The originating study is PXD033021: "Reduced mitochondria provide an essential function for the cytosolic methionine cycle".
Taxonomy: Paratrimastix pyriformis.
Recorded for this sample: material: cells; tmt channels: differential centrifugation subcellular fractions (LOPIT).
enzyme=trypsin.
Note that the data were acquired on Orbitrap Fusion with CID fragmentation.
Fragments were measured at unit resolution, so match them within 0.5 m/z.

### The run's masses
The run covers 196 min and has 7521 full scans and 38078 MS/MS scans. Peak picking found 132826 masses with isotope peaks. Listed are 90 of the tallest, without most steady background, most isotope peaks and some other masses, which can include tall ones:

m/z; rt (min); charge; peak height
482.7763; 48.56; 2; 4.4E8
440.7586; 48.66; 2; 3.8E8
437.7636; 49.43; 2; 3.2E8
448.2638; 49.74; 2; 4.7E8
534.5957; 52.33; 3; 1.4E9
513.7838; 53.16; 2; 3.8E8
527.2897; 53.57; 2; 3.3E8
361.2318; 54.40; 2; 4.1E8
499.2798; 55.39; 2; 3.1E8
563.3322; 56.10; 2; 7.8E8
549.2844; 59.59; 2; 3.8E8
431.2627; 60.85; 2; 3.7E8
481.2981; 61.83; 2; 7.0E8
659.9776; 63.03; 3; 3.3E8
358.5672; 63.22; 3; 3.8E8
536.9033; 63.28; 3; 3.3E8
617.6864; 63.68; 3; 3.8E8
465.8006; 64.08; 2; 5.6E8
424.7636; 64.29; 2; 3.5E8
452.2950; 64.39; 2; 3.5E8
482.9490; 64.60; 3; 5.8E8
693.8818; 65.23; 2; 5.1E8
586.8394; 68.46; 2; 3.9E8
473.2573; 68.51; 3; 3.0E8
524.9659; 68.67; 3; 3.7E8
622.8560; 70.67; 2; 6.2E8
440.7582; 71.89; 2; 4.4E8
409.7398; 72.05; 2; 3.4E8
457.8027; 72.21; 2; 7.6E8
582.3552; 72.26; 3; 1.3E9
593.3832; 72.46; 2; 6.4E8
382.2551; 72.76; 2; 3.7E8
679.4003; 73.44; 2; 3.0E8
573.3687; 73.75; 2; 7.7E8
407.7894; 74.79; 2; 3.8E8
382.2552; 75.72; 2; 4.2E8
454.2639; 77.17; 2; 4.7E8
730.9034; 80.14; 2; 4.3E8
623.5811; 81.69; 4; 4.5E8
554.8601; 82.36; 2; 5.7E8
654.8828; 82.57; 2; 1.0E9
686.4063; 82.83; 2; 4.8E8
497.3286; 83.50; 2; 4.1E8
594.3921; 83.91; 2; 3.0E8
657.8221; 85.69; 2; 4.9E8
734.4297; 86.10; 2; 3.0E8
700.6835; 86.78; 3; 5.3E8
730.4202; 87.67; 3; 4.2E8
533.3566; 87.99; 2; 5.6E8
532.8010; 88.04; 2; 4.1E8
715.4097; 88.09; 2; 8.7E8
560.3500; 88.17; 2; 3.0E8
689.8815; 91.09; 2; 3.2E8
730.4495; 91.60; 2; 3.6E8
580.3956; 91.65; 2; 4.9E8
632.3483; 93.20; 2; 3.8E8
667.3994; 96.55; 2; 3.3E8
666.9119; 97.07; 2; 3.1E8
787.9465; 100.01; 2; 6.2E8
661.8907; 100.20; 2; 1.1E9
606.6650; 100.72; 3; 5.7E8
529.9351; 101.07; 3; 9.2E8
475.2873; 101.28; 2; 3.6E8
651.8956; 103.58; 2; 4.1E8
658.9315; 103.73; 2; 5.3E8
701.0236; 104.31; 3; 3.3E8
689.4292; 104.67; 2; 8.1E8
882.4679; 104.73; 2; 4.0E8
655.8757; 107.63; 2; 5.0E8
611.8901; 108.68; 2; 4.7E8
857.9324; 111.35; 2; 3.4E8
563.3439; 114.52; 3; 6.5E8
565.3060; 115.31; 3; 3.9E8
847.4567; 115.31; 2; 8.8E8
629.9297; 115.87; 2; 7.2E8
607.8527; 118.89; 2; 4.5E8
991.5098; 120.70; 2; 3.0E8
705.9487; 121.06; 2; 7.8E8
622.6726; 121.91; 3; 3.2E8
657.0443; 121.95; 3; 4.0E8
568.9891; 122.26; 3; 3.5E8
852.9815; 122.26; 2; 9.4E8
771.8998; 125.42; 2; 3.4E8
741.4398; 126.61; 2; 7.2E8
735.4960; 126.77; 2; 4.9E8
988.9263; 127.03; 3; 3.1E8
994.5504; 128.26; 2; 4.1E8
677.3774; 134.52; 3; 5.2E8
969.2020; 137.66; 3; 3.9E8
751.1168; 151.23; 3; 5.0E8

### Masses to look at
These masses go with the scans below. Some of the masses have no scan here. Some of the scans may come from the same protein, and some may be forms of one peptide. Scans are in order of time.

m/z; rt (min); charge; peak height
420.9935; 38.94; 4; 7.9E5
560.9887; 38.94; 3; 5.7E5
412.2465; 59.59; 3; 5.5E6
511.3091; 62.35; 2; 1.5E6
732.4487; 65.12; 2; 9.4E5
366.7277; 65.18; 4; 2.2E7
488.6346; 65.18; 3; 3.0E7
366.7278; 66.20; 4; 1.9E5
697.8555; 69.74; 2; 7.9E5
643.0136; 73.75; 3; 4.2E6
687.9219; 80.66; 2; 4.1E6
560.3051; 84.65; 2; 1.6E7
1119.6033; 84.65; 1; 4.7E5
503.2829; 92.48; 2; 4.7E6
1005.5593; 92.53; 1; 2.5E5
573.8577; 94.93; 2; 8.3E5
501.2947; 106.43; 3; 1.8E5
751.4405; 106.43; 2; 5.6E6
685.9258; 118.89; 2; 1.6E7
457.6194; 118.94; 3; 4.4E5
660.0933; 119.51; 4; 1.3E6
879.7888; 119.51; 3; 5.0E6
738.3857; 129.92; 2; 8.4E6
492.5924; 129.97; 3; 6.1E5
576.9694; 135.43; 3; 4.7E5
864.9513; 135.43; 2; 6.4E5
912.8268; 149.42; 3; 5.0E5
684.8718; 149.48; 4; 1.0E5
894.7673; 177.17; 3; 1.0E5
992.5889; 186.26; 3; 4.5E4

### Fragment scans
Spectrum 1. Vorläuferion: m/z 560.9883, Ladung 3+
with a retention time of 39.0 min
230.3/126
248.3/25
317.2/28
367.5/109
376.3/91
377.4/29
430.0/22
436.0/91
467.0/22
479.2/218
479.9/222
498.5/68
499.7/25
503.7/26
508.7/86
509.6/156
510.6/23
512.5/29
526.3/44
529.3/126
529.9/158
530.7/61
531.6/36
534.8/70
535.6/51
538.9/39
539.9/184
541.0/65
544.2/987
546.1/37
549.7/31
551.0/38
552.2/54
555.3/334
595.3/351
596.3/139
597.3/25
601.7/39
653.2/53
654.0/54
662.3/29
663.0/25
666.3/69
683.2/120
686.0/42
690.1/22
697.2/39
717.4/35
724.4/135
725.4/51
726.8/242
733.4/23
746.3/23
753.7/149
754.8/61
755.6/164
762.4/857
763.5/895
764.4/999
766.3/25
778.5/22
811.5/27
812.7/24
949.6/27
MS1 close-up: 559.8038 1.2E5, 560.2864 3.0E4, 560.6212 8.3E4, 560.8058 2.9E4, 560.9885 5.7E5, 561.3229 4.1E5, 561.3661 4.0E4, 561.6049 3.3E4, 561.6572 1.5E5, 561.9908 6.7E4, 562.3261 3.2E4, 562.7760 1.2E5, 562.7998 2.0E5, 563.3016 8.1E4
Assignments: y1 +K[+229.1629] 376.3; y2 +K[+229.1629] 733.4; y2++ 367.5; y4++ +SH 479.2; y5++ +E 544.2; y7++ +YD 683.2; b1 +[+229.1629]-S 317.2; b3 +YD 595.3; b4 +E 724.4; b5 +S 811.5; y3++ or b7+++ 436.0; precursor-H2O+++ 555.3; y1 isotope 377.4; b3 isotope 596.3; b4 isotope 725.4
Possible identities:
- [+229.1629]-SYDESHK[+229.1629]K[+229.1629] [99%]
From: 60S ribosomal protein L3 (PAPYR_9099, A0ABQ8UBZ4)

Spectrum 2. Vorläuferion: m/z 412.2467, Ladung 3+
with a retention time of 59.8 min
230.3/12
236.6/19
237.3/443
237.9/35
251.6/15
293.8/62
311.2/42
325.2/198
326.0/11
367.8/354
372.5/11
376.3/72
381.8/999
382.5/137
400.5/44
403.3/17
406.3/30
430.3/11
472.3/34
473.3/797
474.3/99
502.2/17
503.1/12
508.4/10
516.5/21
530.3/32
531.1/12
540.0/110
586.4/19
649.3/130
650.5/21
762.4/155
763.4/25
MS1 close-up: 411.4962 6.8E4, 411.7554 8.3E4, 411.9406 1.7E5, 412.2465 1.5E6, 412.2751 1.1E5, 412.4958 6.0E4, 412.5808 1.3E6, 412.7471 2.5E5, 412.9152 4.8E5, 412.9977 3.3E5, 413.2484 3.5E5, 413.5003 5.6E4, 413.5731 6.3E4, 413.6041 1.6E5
Assignments: y1 +K[+229.1629] 376.3; y2 +P 473.3; y2++ 237.3; y3++ +L 293.8; b5 502.2; b6 +F 649.3; b6++ 325.2; b7 +L 762.4; b7++ 381.8; precursor-H2O+++ 406.3; y2 isotope 474.3; b7 isotope 763.4
Possible identities:
- HGHLGFLPK[+229.1629] [98%]
From: 60S ribosomal protein L3 (PAPYR_9099, A0ABQ8UBZ4)

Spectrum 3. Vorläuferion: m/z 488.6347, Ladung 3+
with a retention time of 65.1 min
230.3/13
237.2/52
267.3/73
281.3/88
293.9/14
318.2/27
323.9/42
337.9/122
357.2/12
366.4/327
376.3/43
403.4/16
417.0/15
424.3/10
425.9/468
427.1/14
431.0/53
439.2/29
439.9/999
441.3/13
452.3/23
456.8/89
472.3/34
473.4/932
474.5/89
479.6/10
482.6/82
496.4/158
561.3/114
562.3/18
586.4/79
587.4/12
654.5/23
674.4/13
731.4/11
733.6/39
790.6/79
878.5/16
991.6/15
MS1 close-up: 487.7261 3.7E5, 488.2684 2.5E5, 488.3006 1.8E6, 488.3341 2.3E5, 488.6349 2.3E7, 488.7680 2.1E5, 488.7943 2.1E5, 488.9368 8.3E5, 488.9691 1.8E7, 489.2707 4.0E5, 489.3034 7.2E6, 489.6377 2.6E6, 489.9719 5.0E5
Relative to scan 2, this peptide measures about 229.16 Da heavier. The peaks in common include that scan's y1, y2 and y2++. Moved by the same mass, divided by the ion's charge: scan 2's b6++ to 439.9, b7++ to 496.4.
Assignments: y1 +K[+229.1629] 376.3; y2 +P 473.4; y2++ 237.2; y3 +L 586.4; y4 +F 733.6; y5 +G 790.6; y6++ +L 452.3; b2 +[+229.1629]-HG 424.3; b3 +H 561.3; b3++ 281.3; b4++ +L 337.9; b5++ +G 366.4; b6++ +F 439.9; b7++ +L 496.4; b6-H2O++ 431.0; precursor-H2O+++ 482.6; y2 isotope 474.5; b3 isotope 562.3; y3 isotope 587.4
Possible identities:
- [+229.1629]-HGHLGFLPK[+229.1629] [99%]
From: 60S ribosomal protein L3 (PAPYR_9099, A0ABQ8UBZ4)

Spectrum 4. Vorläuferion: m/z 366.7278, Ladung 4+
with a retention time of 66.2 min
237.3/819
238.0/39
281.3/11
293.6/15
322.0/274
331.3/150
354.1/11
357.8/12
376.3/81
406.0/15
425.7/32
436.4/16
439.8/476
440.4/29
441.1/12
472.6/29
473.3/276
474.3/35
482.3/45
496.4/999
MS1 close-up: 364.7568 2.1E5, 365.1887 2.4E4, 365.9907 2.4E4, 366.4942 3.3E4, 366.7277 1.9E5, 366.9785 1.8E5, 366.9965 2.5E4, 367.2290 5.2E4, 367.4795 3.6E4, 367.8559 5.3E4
Same neutral mass as scan 3, in a different charge state. Recurring here: scan 3's b6++, b7++, y1, y2 and y2++.
Assignments: y1 +K[+229.1629] 376.3; y2 +P 473.3; y2++ 237.3; b6++ 439.8; b7++ +L 496.4; b7+++ 331.3; y2 isotope 474.3
Possible identities:
- [+229.1629]-HGHLGFLPK[+229.1629] [95%]
From: 60S ribosomal protein L3 (PAPYR_9099, A0ABQ8UBZ4)

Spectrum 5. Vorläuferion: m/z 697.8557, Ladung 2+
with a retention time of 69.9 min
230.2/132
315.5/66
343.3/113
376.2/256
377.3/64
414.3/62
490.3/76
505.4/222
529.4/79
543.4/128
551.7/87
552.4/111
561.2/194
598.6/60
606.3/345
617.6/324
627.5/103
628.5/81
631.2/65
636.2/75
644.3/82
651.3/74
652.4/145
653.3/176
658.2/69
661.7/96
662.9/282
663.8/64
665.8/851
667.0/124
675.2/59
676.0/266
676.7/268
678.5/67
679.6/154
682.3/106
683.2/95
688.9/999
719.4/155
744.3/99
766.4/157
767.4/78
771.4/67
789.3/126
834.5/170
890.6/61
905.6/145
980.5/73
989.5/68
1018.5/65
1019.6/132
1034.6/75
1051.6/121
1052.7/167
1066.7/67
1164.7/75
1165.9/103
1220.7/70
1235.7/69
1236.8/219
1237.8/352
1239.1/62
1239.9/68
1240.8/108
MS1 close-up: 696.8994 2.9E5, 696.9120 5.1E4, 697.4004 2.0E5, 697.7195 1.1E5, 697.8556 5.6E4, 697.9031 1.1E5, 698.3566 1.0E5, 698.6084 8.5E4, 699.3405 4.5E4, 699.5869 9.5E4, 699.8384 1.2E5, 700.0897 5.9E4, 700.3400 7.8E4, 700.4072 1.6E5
Assignments: y1 +K[+229.1629] 376.2; y2 +E 505.4; y3 +T 606.3; y4 +L 719.4; y5 +D 834.5; y6 +A 905.6; y7 +E 1034.6; b5 490.3; b6 +A 561.2; b8 +DL 789.3; b9 +T 890.6; b10 +E 1019.6; b4-H2O 343.3; b6-H2O 543.4; b7-H2O 658.2; b8-H2O 771.4; precursor-H2O++ 688.9; y1 isotope 377.3
Possible identities:
- AGMTEADLTEK[+229.1629] [99%]
From: 60S ribosomal protein L3 (PAPYR_9099, A0ABQ8UBZ4)

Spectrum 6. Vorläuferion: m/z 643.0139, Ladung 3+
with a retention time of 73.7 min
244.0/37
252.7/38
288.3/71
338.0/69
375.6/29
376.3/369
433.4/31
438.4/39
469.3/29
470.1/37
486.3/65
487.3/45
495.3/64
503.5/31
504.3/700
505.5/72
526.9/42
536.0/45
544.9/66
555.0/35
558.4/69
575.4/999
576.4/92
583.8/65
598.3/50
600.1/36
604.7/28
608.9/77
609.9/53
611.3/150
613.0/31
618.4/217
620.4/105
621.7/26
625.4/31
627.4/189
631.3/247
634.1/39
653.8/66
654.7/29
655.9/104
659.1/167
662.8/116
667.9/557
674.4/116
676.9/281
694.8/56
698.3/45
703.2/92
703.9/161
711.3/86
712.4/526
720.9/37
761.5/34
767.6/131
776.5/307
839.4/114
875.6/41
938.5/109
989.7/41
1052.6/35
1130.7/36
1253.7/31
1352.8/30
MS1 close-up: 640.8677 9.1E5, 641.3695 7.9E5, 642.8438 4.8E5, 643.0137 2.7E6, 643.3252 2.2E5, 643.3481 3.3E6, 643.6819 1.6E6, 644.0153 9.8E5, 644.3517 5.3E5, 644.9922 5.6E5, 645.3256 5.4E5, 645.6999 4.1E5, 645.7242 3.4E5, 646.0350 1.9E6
Assignments: y1 +K[+229.1629] 376.3; y2 +Q 504.3; y2++ 252.7; y3 +A 575.4; y3++ 288.3; y4 +V 674.4; y5 +S 761.5; y7 +GG 875.6; y7++ 438.4; y8 +N 989.7; y8++ 495.3; y9++ +V 544.9; y10++ +Q 608.9; b4 469.3; b5 +E 598.3; b6 +I 711.3; b7 +Q 839.4; b8 +V 938.5; b9 +N 1052.6; b9++ 526.9; b11++ +GG 583.8; b12 +S 1253.7; b12++ 627.4; b13++ +V 676.9; b14++ +A 712.4; b15++ +Q 776.5; y3-NH3 558.4; y12-H2O++ 720.9; b12-H2O++ 618.4; b13-H2O++ 667.9; b14-H2O++ 703.2; b15-H2O++ 767.6; y2 isotope 505.5; y3 isotope 576.4
Possible identities:
- SHIMEIQVNGGSVAQK[+229.1629] [99%]
From: 60S ribosomal protein L3 (PAPYR_9099, A0ABQ8UBZ4)

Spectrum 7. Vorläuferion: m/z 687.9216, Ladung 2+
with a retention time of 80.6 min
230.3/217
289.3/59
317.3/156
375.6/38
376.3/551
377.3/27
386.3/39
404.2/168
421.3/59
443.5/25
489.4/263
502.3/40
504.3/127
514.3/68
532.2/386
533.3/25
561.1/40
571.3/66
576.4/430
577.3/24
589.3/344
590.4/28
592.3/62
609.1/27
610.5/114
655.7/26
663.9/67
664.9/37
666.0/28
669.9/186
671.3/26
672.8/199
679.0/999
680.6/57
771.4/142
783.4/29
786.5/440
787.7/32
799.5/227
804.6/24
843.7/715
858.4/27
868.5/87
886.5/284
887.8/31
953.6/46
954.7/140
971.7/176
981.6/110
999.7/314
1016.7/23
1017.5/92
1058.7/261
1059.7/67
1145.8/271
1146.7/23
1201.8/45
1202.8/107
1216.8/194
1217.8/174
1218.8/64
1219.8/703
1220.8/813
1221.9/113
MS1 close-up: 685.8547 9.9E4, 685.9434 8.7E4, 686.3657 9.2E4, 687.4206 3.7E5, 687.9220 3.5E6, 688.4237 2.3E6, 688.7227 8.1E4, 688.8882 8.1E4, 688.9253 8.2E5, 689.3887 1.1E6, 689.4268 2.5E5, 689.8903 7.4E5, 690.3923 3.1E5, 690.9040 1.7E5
Assignments: y1 +K[+229.1629] 376.3; y2 +L 489.4; y3 +S 576.4; y5 +PL 786.5; y6 +G 843.7; y7 +Q 971.7; y8 +S 1058.7; b1 +[+229.1629]-S 317.3; b2 +S 404.2; b3 +Q 532.2; b4 +G 589.3; b6 +PL 799.5; b7 +S 886.5; b8 +L 999.7; y7-H2O 953.6; y7-NH3 954.7; b2-H2O 386.3; b3-H2O 514.3; b4-H2O 571.3; b7-H2O 868.5; b8-H2O 981.6; a1 289.3; a3 504.3; precursor-H2O++ 679.0; y1 isotope 377.3; b3 isotope 533.3; y3 isotope 577.3; b4 isotope 590.4; y5 isotope 787.7; y8 isotope 1059.7
Possible identities:
- [+229.1629]-SSQGPLSLK[+229.1629] [99%]
From: Eukaryotic translation initiation factor 3 subunit H (PAPYR_3760, A0ABQ8ULH4)

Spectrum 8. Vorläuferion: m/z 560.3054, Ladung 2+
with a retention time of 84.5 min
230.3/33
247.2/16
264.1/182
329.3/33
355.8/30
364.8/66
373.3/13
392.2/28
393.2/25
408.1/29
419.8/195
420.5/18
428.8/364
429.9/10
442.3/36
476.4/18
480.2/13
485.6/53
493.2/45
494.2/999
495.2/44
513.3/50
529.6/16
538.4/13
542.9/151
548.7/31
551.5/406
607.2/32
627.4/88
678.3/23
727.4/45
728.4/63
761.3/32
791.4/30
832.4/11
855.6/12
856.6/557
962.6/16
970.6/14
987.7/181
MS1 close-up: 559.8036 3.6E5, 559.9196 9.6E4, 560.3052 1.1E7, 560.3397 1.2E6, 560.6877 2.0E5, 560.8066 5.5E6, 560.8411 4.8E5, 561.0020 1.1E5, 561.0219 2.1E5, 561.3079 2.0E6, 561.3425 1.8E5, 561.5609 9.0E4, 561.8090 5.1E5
Assignments: y2 +MN 264.1; y3 +Q 392.2; y4 +T 493.2; y5 +N 607.2; y6 +A 678.3; y7 +L 791.4; b1 +[+229.1629]-V 329.3; b2 +L 442.3; b3 +A 513.3; b4 +N 627.4; b5 +T 728.4; b6 +Q 856.6; b7 +M 987.7; precursor-H2O++ 551.5
Possible identities:
- [+229.1629]-VLANTQMN [99%]
From: 60S ribosomal protein L3 (PAPYR_9099, A0ABQ8UBZ4)

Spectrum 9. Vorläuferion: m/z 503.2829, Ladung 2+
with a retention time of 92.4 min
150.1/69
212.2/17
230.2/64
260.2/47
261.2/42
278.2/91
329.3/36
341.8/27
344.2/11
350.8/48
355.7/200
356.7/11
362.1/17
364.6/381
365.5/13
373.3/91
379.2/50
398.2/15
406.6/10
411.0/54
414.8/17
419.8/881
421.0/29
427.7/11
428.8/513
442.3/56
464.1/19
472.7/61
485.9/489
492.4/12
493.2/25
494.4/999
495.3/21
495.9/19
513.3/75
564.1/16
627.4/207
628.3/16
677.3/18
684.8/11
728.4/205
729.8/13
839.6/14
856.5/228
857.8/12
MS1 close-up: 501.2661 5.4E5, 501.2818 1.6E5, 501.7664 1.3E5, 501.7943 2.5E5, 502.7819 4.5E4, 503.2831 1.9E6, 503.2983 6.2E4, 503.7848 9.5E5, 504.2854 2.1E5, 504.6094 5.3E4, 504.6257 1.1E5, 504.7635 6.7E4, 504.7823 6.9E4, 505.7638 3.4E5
Compared with scan 8, the neutral mass is about 114.04 Da lighter. The peaks in common include that scan's b1, b2, b3, b4, b5 and b6. Moved by the same mass: scan 8's y2 to 150.1 (y1 here), y3 to 278.2 (y2 here), y4 to 379.2 (y3 here), y5 to 493.2 (y4 here).
Assignments: y1 +M 150.1; y2 +Q 278.2; y3 +T 379.2; y4 +N 493.2; b1 +[+229.1629]-V 329.3; b2 +L 442.3; b3 +A 513.3; b4 +N 627.4; b5 +T 728.4; b6 +Q 856.5; y2-H2O 260.2; precursor-H2O++ 494.4; b4 isotope 628.3
Possible identities:
- [+229.1629]-VLANTQM [99%]
From: 60S ribosomal protein L3 (PAPYR_9099, A0ABQ8UBZ4)

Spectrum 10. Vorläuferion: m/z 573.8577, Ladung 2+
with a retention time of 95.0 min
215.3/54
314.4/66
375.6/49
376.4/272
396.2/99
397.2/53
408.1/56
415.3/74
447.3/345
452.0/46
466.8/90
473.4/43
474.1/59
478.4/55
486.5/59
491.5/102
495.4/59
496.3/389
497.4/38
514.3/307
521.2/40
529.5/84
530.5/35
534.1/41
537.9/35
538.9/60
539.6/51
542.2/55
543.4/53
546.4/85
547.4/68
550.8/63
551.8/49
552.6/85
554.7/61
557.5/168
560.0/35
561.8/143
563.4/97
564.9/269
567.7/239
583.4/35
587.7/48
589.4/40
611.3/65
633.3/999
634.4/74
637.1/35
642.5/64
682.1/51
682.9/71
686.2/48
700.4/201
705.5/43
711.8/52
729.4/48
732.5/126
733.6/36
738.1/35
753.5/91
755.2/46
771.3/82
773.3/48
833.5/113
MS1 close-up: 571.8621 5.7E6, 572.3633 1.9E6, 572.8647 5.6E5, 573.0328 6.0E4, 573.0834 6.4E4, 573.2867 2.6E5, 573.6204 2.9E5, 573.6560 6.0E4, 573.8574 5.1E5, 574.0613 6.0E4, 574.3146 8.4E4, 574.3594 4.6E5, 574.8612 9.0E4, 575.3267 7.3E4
Assignments: y1 +K[+229.1629] 376.4; y2 +A 447.3; y3 +W 633.3; y4 +V 732.5; y5 +T 833.5; y6++ +V 466.8; b2 +TL 215.3; b4 +VT 415.3; b5 +V 514.3; b6 +W 700.4; b7 +A 771.3; b5-H2O 496.3; b7-H2O 753.5; precursor-H2O++ 564.9; b5-H2O isotope 497.4; y3 isotope 634.4; y4 isotope 733.6
Possible identities:
- TLVTVWAK[+229.1629] [99%]
From: 60S ribosomal protein L3 (PAPYR_9099, A0ABQ8UBZ4)

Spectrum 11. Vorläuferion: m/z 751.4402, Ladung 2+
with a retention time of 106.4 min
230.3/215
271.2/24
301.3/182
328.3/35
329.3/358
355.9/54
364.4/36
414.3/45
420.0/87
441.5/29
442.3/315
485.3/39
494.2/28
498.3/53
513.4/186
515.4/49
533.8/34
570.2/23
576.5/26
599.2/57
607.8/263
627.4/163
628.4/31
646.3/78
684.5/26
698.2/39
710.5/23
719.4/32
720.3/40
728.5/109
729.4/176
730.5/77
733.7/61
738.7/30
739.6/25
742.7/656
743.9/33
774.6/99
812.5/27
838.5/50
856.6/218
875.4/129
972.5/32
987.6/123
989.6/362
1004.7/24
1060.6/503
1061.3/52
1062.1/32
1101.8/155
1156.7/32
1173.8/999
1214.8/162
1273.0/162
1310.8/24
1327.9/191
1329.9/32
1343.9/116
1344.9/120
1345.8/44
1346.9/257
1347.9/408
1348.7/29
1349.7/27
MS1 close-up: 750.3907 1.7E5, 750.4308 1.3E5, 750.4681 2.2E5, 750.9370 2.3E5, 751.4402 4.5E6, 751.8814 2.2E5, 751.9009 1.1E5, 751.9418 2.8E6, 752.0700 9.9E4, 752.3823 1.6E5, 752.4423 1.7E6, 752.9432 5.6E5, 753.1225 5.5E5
Compared with scan 8, the neutral mass is about 382.27 Da heavier. Recurring here: scan 8's b1, b2, b3, b4, b5, b6 and b7. Moved by the same mass: scan 8's y2 to 646.3 (y5 here), y3 to 774.6 (y6 here), y4 to 875.4 (y7 here), y5 to 989.6 (y8 here), y6 to 1060.6 (y9 here).
Assignments: y4 515.4; y5 +M 646.3; y6 +Q 774.6; y7 +T 875.4; y8 +N 989.6; y9 +A 1060.6; y10 +L 1173.8; b1 +[+229.1629]-V 329.3; b2 +L 442.3; b3 +A 513.4; b4 +N 627.4; b5 +T 728.5; b6 +Q 856.6; b7 +M 987.6; b8 +N 1101.8; b9 +L 1214.8; b10 +L 1327.9; y2-NH3 271.2; y4-NH3 498.3; y8-NH3 972.5; y10-NH3 1156.7; b5-H2O 710.5; b6-H2O 838.5; b10-NH3 1310.8; a1 301.3; a2 414.3; a3 485.3; precursor-H2O++ 742.7
Possible identities:
- [+229.1629]-VLANTQMNLLR [99%]
From: 60S ribosomal protein L3 (PAPYR_9099, A0ABQ8UBZ4)

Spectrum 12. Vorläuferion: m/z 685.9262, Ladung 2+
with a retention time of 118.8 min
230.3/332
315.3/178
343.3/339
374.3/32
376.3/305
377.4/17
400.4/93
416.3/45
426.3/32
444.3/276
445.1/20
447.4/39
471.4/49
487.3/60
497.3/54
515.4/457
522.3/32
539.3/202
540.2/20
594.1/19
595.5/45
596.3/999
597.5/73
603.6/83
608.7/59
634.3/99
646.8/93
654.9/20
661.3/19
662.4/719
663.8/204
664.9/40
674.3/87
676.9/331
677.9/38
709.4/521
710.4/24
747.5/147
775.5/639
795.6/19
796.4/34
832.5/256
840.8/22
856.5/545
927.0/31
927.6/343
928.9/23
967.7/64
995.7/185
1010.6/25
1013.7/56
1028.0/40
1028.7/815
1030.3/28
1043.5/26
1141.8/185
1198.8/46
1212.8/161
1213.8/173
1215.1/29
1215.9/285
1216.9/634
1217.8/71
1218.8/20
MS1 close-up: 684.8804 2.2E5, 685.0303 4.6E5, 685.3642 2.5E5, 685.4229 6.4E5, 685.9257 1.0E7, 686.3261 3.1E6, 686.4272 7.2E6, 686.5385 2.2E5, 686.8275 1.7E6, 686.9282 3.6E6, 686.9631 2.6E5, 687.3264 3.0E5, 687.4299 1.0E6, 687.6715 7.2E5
Assignments: y1 +K[+229.1629] 376.3; y2 +Y 539.3; y3 +G 596.3; y4 +I 709.4; y5 +F 856.5; y6 +A 927.6; y7 +T 1028.7; b1 +[+229.1629]-L 343.3; b2 +T 444.3; b3 +A 515.4; b4 +F 662.4; b5 +I 775.5; b6 +G 832.5; b7 +Y 995.7; y2-NH3 522.3; y7-H2O 1010.6; b2-H2O 426.3; b3-H2O 497.3; a1 315.3; a2 416.3; a3 487.3; a5 747.5; a7 967.7; precursor-H2O++ 676.9; y1 isotope 377.4; y2 isotope 540.2; y3 isotope 597.5; y4 isotope 710.4
Possible identities:
- [+229.1629]-LTAFIGYK[+229.1629] [99%]
From: 60S ribosomal protein L3 (PAPYR_9099, A0ABQ8UBZ4)

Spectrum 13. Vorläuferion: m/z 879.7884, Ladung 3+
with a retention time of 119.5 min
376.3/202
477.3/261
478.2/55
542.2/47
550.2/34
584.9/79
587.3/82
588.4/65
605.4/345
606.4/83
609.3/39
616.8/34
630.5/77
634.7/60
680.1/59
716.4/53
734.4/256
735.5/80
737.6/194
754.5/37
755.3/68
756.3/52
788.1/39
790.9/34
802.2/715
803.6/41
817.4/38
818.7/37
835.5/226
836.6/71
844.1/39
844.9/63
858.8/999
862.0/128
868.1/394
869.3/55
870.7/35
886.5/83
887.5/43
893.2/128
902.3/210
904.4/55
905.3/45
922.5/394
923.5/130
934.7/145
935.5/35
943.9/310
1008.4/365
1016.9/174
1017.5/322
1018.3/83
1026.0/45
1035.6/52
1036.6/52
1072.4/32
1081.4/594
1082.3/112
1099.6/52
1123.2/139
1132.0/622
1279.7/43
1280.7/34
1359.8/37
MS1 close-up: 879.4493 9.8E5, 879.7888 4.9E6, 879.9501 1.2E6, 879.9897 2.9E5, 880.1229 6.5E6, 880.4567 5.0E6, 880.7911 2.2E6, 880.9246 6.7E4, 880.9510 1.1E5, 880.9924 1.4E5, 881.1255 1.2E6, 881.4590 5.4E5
Assignments: y1 +K[+229.1629] 376.3; y2 +T 477.3; y3 +Q 605.4; y4 +E 734.4; y5 +T 835.5; y6 +S 922.5; y7 +L 1035.6; y9 +DE 1279.7; b3 +[+229.1629]-HLE 609.3; b7 1099.6; b8++ +C[+57.0215] 630.5; b9++ +V 680.1; b10++ +D 737.6; b11++ +E 802.2; b12++ +L 858.8; b13++ +S 902.3; b15++ +TE 1016.9; b16++ +Q 1081.4; y4-H2O 716.4; y5-H2O 817.4; b13-H2O++ 893.2; y2 isotope 478.2; y3 isotope 606.4; y4 isotope 735.5; y5 isotope 836.6; y6 isotope 923.5; y9 isotope 1280.7
Possible identities:
- [+229.1629]-HLEFLTEC[+57.0215]VDELSTEQTK[+229.1629] [99%]
From: Eukaryotic translation initiation factor 3 subunit H (PAPYR_3760, A0ABQ8ULH4)

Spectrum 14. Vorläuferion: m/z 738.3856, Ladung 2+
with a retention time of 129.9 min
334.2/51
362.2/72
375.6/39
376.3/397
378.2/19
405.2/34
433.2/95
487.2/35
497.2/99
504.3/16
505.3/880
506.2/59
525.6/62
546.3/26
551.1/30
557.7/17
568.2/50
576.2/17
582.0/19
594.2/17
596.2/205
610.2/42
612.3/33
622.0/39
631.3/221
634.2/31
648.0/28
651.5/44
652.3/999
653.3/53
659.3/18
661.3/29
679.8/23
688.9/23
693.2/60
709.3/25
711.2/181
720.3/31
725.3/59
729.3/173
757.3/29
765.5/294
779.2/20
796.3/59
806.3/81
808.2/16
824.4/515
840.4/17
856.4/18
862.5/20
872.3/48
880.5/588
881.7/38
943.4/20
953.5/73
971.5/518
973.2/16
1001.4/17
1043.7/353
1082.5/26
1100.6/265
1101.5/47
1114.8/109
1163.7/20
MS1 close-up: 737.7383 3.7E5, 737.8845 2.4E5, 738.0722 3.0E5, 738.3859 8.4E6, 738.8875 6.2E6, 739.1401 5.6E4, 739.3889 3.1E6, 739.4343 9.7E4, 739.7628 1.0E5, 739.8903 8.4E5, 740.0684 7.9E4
Assignments: y1 +K[+229.1629] 376.3; y2 +E 505.3; y3 +F 652.3; y4 +L 765.5; y5 +D 880.5; y6 +Y 1043.7; y7 +A 1114.8; y8++ +F 631.3; y9++ +D 688.9; b3 +VDF 362.2; b4 +A 433.2; b5 +Y 596.2; b6 +D 711.2; b7 +L 824.4; b8 +F 971.5; b9 +E 1100.6; y5-H2O 862.5; b6-H2O 693.2; b7-H2O 806.3; b8-H2O 953.5; b9-H2O 1082.5; a3 334.2; a4 405.2; precursor-H2O++ 729.3; y2 isotope 506.2; y3 isotope 653.3; b9 isotope 1101.5
Possible identities:
- VDFAYDLFEK[+229.1629] [99%]
From: 60S ribosomal protein L3 (PAPYR_9099, A0ABQ8UBZ4)

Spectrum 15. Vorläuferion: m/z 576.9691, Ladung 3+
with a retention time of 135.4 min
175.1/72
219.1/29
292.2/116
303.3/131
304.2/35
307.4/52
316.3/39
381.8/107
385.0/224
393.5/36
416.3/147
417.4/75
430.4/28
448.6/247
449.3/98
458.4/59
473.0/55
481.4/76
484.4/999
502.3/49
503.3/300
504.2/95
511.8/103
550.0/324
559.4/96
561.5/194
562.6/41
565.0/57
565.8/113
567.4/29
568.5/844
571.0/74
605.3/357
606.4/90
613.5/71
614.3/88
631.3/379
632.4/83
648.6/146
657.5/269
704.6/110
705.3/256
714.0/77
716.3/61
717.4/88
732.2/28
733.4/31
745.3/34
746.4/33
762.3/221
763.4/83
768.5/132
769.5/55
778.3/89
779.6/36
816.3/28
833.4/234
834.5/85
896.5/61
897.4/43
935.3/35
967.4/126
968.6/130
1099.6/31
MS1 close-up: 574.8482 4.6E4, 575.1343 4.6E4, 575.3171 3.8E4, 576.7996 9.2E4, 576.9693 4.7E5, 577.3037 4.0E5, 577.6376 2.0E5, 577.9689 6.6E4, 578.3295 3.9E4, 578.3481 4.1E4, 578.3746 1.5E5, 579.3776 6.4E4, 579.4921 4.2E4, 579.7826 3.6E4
Assignments: y1 +R 175.1; y2 +Q 303.3; y3 +L 416.3; y4 +S 503.3; y5 +Q 631.3; y5++ 316.3; y6 +M 762.3; y6++ 381.8; y7 +A 833.4; y8++ +Q 481.4; b2 +[+229.1629]-DL 458.4; b3 +F 605.3; b4 +Y 768.5; b5 +Q 896.5; b6 +A 967.4; b6++ 484.4; b7++ +M 550.0; b9++ +QS 657.5; b10++ +L 714.0; b11++ +Q 778.3; b9-H2O++ 648.6; a2 430.4; precursor-H2O+++ 571.0; y4 isotope 504.2; b3 isotope 606.4; y5 isotope 632.4; y6 isotope 763.4; b4 isotope 769.5; y7 isotope 834.5; b5 isotope 897.4
Possible identities:
- [+229.1629]-DLFYQAMQSLQR [99%]
From: Protein kinase domain-containing protein (PAPYR_11843, A0ABQ8U8F6)

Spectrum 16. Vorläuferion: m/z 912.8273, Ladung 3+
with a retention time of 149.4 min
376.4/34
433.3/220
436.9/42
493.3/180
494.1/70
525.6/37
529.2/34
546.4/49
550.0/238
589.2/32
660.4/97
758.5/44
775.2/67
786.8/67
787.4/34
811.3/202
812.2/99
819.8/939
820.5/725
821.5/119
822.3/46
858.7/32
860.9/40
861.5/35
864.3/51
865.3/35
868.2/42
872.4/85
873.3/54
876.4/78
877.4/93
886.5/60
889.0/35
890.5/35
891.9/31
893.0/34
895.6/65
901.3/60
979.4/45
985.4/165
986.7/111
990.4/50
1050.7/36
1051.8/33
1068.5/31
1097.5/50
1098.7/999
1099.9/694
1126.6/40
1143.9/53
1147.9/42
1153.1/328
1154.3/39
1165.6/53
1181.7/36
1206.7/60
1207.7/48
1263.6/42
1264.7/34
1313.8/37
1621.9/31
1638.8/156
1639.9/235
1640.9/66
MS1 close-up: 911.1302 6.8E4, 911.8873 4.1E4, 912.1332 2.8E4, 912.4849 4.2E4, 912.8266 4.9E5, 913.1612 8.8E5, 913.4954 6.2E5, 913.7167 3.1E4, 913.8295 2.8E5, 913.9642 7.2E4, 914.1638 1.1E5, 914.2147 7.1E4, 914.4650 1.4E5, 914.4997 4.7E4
Assignments: y1 +K[+229.1629] 376.4; y2 +G 433.3; y3 +L 546.4; y4 +N 660.4; y7 +FQD 1050.7; y8 +D 1165.6; y12 1638.8; y12++ 819.8; y13++ +I 876.4; b6 872.4; b7 +L 985.4; b7++ 493.3; b8 +I 1098.7; b8++ 550.0; b18++ 1153.1; y6-NH3 886.5; y12-NH3++ or y12-H2O++ 811.3; b6 isotope 873.3
Possible identities:
- [+229.1629]-SVINDNLIPTQFDFQDNLGK[+229.1629] [99%]
From: Eukaryotic translation initiation factor 3 subunit H (PAPYR_3760, A0ABQ8ULH4)

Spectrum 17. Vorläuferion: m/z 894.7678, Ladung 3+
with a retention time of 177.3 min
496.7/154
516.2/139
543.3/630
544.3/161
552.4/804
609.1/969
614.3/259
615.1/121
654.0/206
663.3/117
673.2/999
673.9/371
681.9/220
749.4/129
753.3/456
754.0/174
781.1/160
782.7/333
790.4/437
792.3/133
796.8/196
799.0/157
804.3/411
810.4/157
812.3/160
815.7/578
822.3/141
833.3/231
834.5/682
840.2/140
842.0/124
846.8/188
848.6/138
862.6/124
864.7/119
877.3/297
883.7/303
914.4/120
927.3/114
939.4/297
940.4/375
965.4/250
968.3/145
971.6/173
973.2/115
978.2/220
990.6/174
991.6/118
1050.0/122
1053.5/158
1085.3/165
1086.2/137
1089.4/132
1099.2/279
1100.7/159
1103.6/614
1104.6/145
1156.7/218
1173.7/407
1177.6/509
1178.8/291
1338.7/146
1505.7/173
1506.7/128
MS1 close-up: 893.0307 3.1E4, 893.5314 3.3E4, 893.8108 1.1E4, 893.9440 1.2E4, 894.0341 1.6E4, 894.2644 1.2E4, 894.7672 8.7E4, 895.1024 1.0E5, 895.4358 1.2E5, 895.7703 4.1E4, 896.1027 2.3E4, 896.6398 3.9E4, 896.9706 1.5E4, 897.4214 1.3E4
Assignments: y7 753.3; y11 1177.6; b5 790.4; b7 +VT 990.6; b8 +I 1103.6; b8++ 552.4; b11 +LEC[+57.0215] 1505.7; y8-H2O 834.5; b15++ or y9-H2O 965.4; b7 isotope 991.6; b8 isotope 1104.6; b11 isotope 1506.7
Possible identities:
- [+229.1629]-EAC[+57.0215]EAVTILEC[+57.0215]PPMVVC[+57.0215]GVVGY [90%]
From: 60S ribosomal protein L3 (PAPYR_9099, A0ABQ8UBZ4)

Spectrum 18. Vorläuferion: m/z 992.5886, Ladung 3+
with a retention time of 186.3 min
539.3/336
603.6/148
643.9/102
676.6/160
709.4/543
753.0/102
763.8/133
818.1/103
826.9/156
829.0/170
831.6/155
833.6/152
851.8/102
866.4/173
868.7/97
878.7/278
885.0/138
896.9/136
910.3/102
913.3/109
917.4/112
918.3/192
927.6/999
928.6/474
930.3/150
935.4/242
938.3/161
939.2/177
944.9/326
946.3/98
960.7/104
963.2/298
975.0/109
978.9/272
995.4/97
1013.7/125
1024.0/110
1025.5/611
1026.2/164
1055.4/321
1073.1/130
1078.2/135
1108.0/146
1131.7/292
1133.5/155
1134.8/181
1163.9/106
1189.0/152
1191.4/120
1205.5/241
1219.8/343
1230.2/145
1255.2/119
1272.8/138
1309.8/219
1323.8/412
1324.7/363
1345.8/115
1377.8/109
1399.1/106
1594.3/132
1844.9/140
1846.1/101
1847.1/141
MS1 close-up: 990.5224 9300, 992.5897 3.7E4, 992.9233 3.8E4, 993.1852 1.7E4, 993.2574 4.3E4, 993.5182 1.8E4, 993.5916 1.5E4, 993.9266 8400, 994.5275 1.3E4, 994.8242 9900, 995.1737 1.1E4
Assignments: y2 +YK[+229.1629] 539.3; y4 +GL 709.4; y6 +LI 935.4; y8 +PV 1131.7; y10 +TL 1345.8; y13++ +PPL 826.9; y14++ +D 885.0; y17++ +PPS 1025.5; b7 927.6; b11 1323.8; b15++ 866.4; b16 +L 1844.9; y13-H2O++ 818.1; b7 isotope 928.6; b11 isotope 1324.7
Possible identities:
- [+229.1629]-LDPTSALPPSDPPLTLPVLIGLYK[+229.1629] [90%]
From: Fanconi anemia group I protein (PAPYR_8431, A0ABQ8UAQ9)

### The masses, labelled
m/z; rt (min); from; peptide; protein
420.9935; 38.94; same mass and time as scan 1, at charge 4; [+229.1629]-SYDESHK[+229.1629]K[+229.1629]; 60S ribosomal protein L3 (A0ABQ8UBZ4)
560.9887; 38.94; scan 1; [+229.1629]-SYDESHK[+229.1629]K[+229.1629]; 60S ribosomal protein L3 (A0ABQ8UBZ4)
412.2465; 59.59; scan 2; HGHLGFLPK[+229.1629]; 60S ribosomal protein L3 (A0ABQ8UBZ4)
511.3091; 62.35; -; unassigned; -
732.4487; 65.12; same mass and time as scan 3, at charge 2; [+229.1629]-HGHLGFLPK[+229.1629]; 60S ribosomal protein L3 (A0ABQ8UBZ4)
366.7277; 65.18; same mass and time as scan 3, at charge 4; [+229.1629]-HGHLGFLPK[+229.1629]; 60S ribosomal protein L3 (A0ABQ8UBZ4)
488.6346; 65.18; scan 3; [+229.1629]-HGHLGFLPK[+229.1629]; 60S ribosomal protein L3 (A0ABQ8UBZ4)
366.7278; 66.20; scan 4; [+229.1629]-HGHLGFLPK[+229.1629]; 60S ribosomal protein L3 (A0ABQ8UBZ4)
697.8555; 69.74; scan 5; AGMTEADLTEK[+229.1629]; 60S ribosomal protein L3 (A0ABQ8UBZ4)
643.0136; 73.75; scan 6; SHIMEIQVNGGSVAQK[+229.1629]; 60S ribosomal protein L3 (A0ABQ8UBZ4)
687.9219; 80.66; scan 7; [+229.1629]-SSQGPLSLK[+229.1629]; Eukaryotic translation initiation factor 3 subunit H (A0ABQ8ULH4)
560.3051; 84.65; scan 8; [+229.1629]-VLANTQMN; 60S ribosomal protein L3 (A0ABQ8UBZ4)
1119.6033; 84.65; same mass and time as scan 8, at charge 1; [+229.1629]-VLANTQMN; 60S ribosomal protein L3 (A0ABQ8UBZ4)
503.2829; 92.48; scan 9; [+229.1629]-VLANTQM; 60S ribosomal protein L3 (A0ABQ8UBZ4)
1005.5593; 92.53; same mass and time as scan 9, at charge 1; [+229.1629]-VLANTQM; 60S ribosomal protein L3 (A0ABQ8UBZ4)
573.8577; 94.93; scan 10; TLVTVWAK[+229.1629]; 60S ribosomal protein L3 (A0ABQ8UBZ4)
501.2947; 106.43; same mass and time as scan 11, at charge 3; [+229.1629]-VLANTQMNLLR; 60S ribosomal protein L3 (A0ABQ8UBZ4)
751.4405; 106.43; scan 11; [+229.1629]-VLANTQMNLLR; 60S ribosomal protein L3 (A0ABQ8UBZ4)
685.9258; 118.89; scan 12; [+229.1629]-LTAFIGYK[+229.1629]; 60S ribosomal protein L3 (A0ABQ8UBZ4)
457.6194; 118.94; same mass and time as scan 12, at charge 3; [+229.1629]-LTAFIGYK[+229.1629]; 60S ribosomal protein L3 (A0ABQ8UBZ4)
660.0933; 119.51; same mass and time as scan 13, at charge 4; [+229.1629]-HLEFLTEC[+57.0215]VDELSTEQTK[+229.1629]; Eukaryotic translation initiation factor 3 subunit H (A0ABQ8ULH4)
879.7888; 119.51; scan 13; [+229.1629]-HLEFLTEC[+57.0215]VDELSTEQTK[+229.1629]; Eukaryotic translation initiation factor 3 subunit H (A0ABQ8ULH4)
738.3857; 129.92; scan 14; VDFAYDLFEK[+229.1629]; 60S ribosomal protein L3 (A0ABQ8UBZ4)
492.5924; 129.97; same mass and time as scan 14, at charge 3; VDFAYDLFEK[+229.1629]; 60S ribosomal protein L3 (A0ABQ8UBZ4)
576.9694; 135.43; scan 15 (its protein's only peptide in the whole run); [+229.1629]-DLFYQAMQSLQR; Protein kinase domain-containing protein (A0ABQ8U8F6) (rests on one peptide)
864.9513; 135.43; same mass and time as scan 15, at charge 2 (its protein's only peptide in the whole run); [+229.1629]-DLFYQAMQSLQR; Protein kinase domain-containing protein (A0ABQ8U8F6) (rests on one peptide)
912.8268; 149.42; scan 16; [+229.1629]-SVINDNLIPTQFDFQDNLGK[+229.1629]; Eukaryotic translation initiation factor 3 subunit H (A0ABQ8ULH4)
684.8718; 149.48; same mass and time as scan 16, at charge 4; [+229.1629]-SVINDNLIPTQFDFQDNLGK[+229.1629]; Eukaryotic translation initiation factor 3 subunit H (A0ABQ8ULH4)
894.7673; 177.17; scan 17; [+229.1629]-EAC[+57.0215]EAVTILEC[+57.0215]PPMVVC[+57.0215]GVVGY; 60S ribosomal protein L3 (A0ABQ8UBZ4)
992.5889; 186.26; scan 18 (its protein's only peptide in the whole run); [+229.1629]-LDPTSALPPSDPPLTLPVLIGLYK[+229.1629]; Fanconi anemia group I protein (A0ABQ8UAQ9) (rests on one peptide)

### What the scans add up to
- Scans 1, 2, 3, 4, 5, 6, 8, 9, 10, 11, 12, 14 and 17: 11 peptides of 60S ribosomal protein L3 (PAPYR_9099, A0ABQ8UBZ4). These scans cover residues 11-19, 43-50, 69-90, 99-106, 134-141, 155-165, 171-196 and 289-299 of its 390 residues.
- Scans 7, 13 and 16: 3 peptides of Eukaryotic translation initiation factor 3 subunit H (PAPYR_3760, A0ABQ8ULH4). These scans cover residues 115-134, 145-153 and 234-251 of its 396 residues.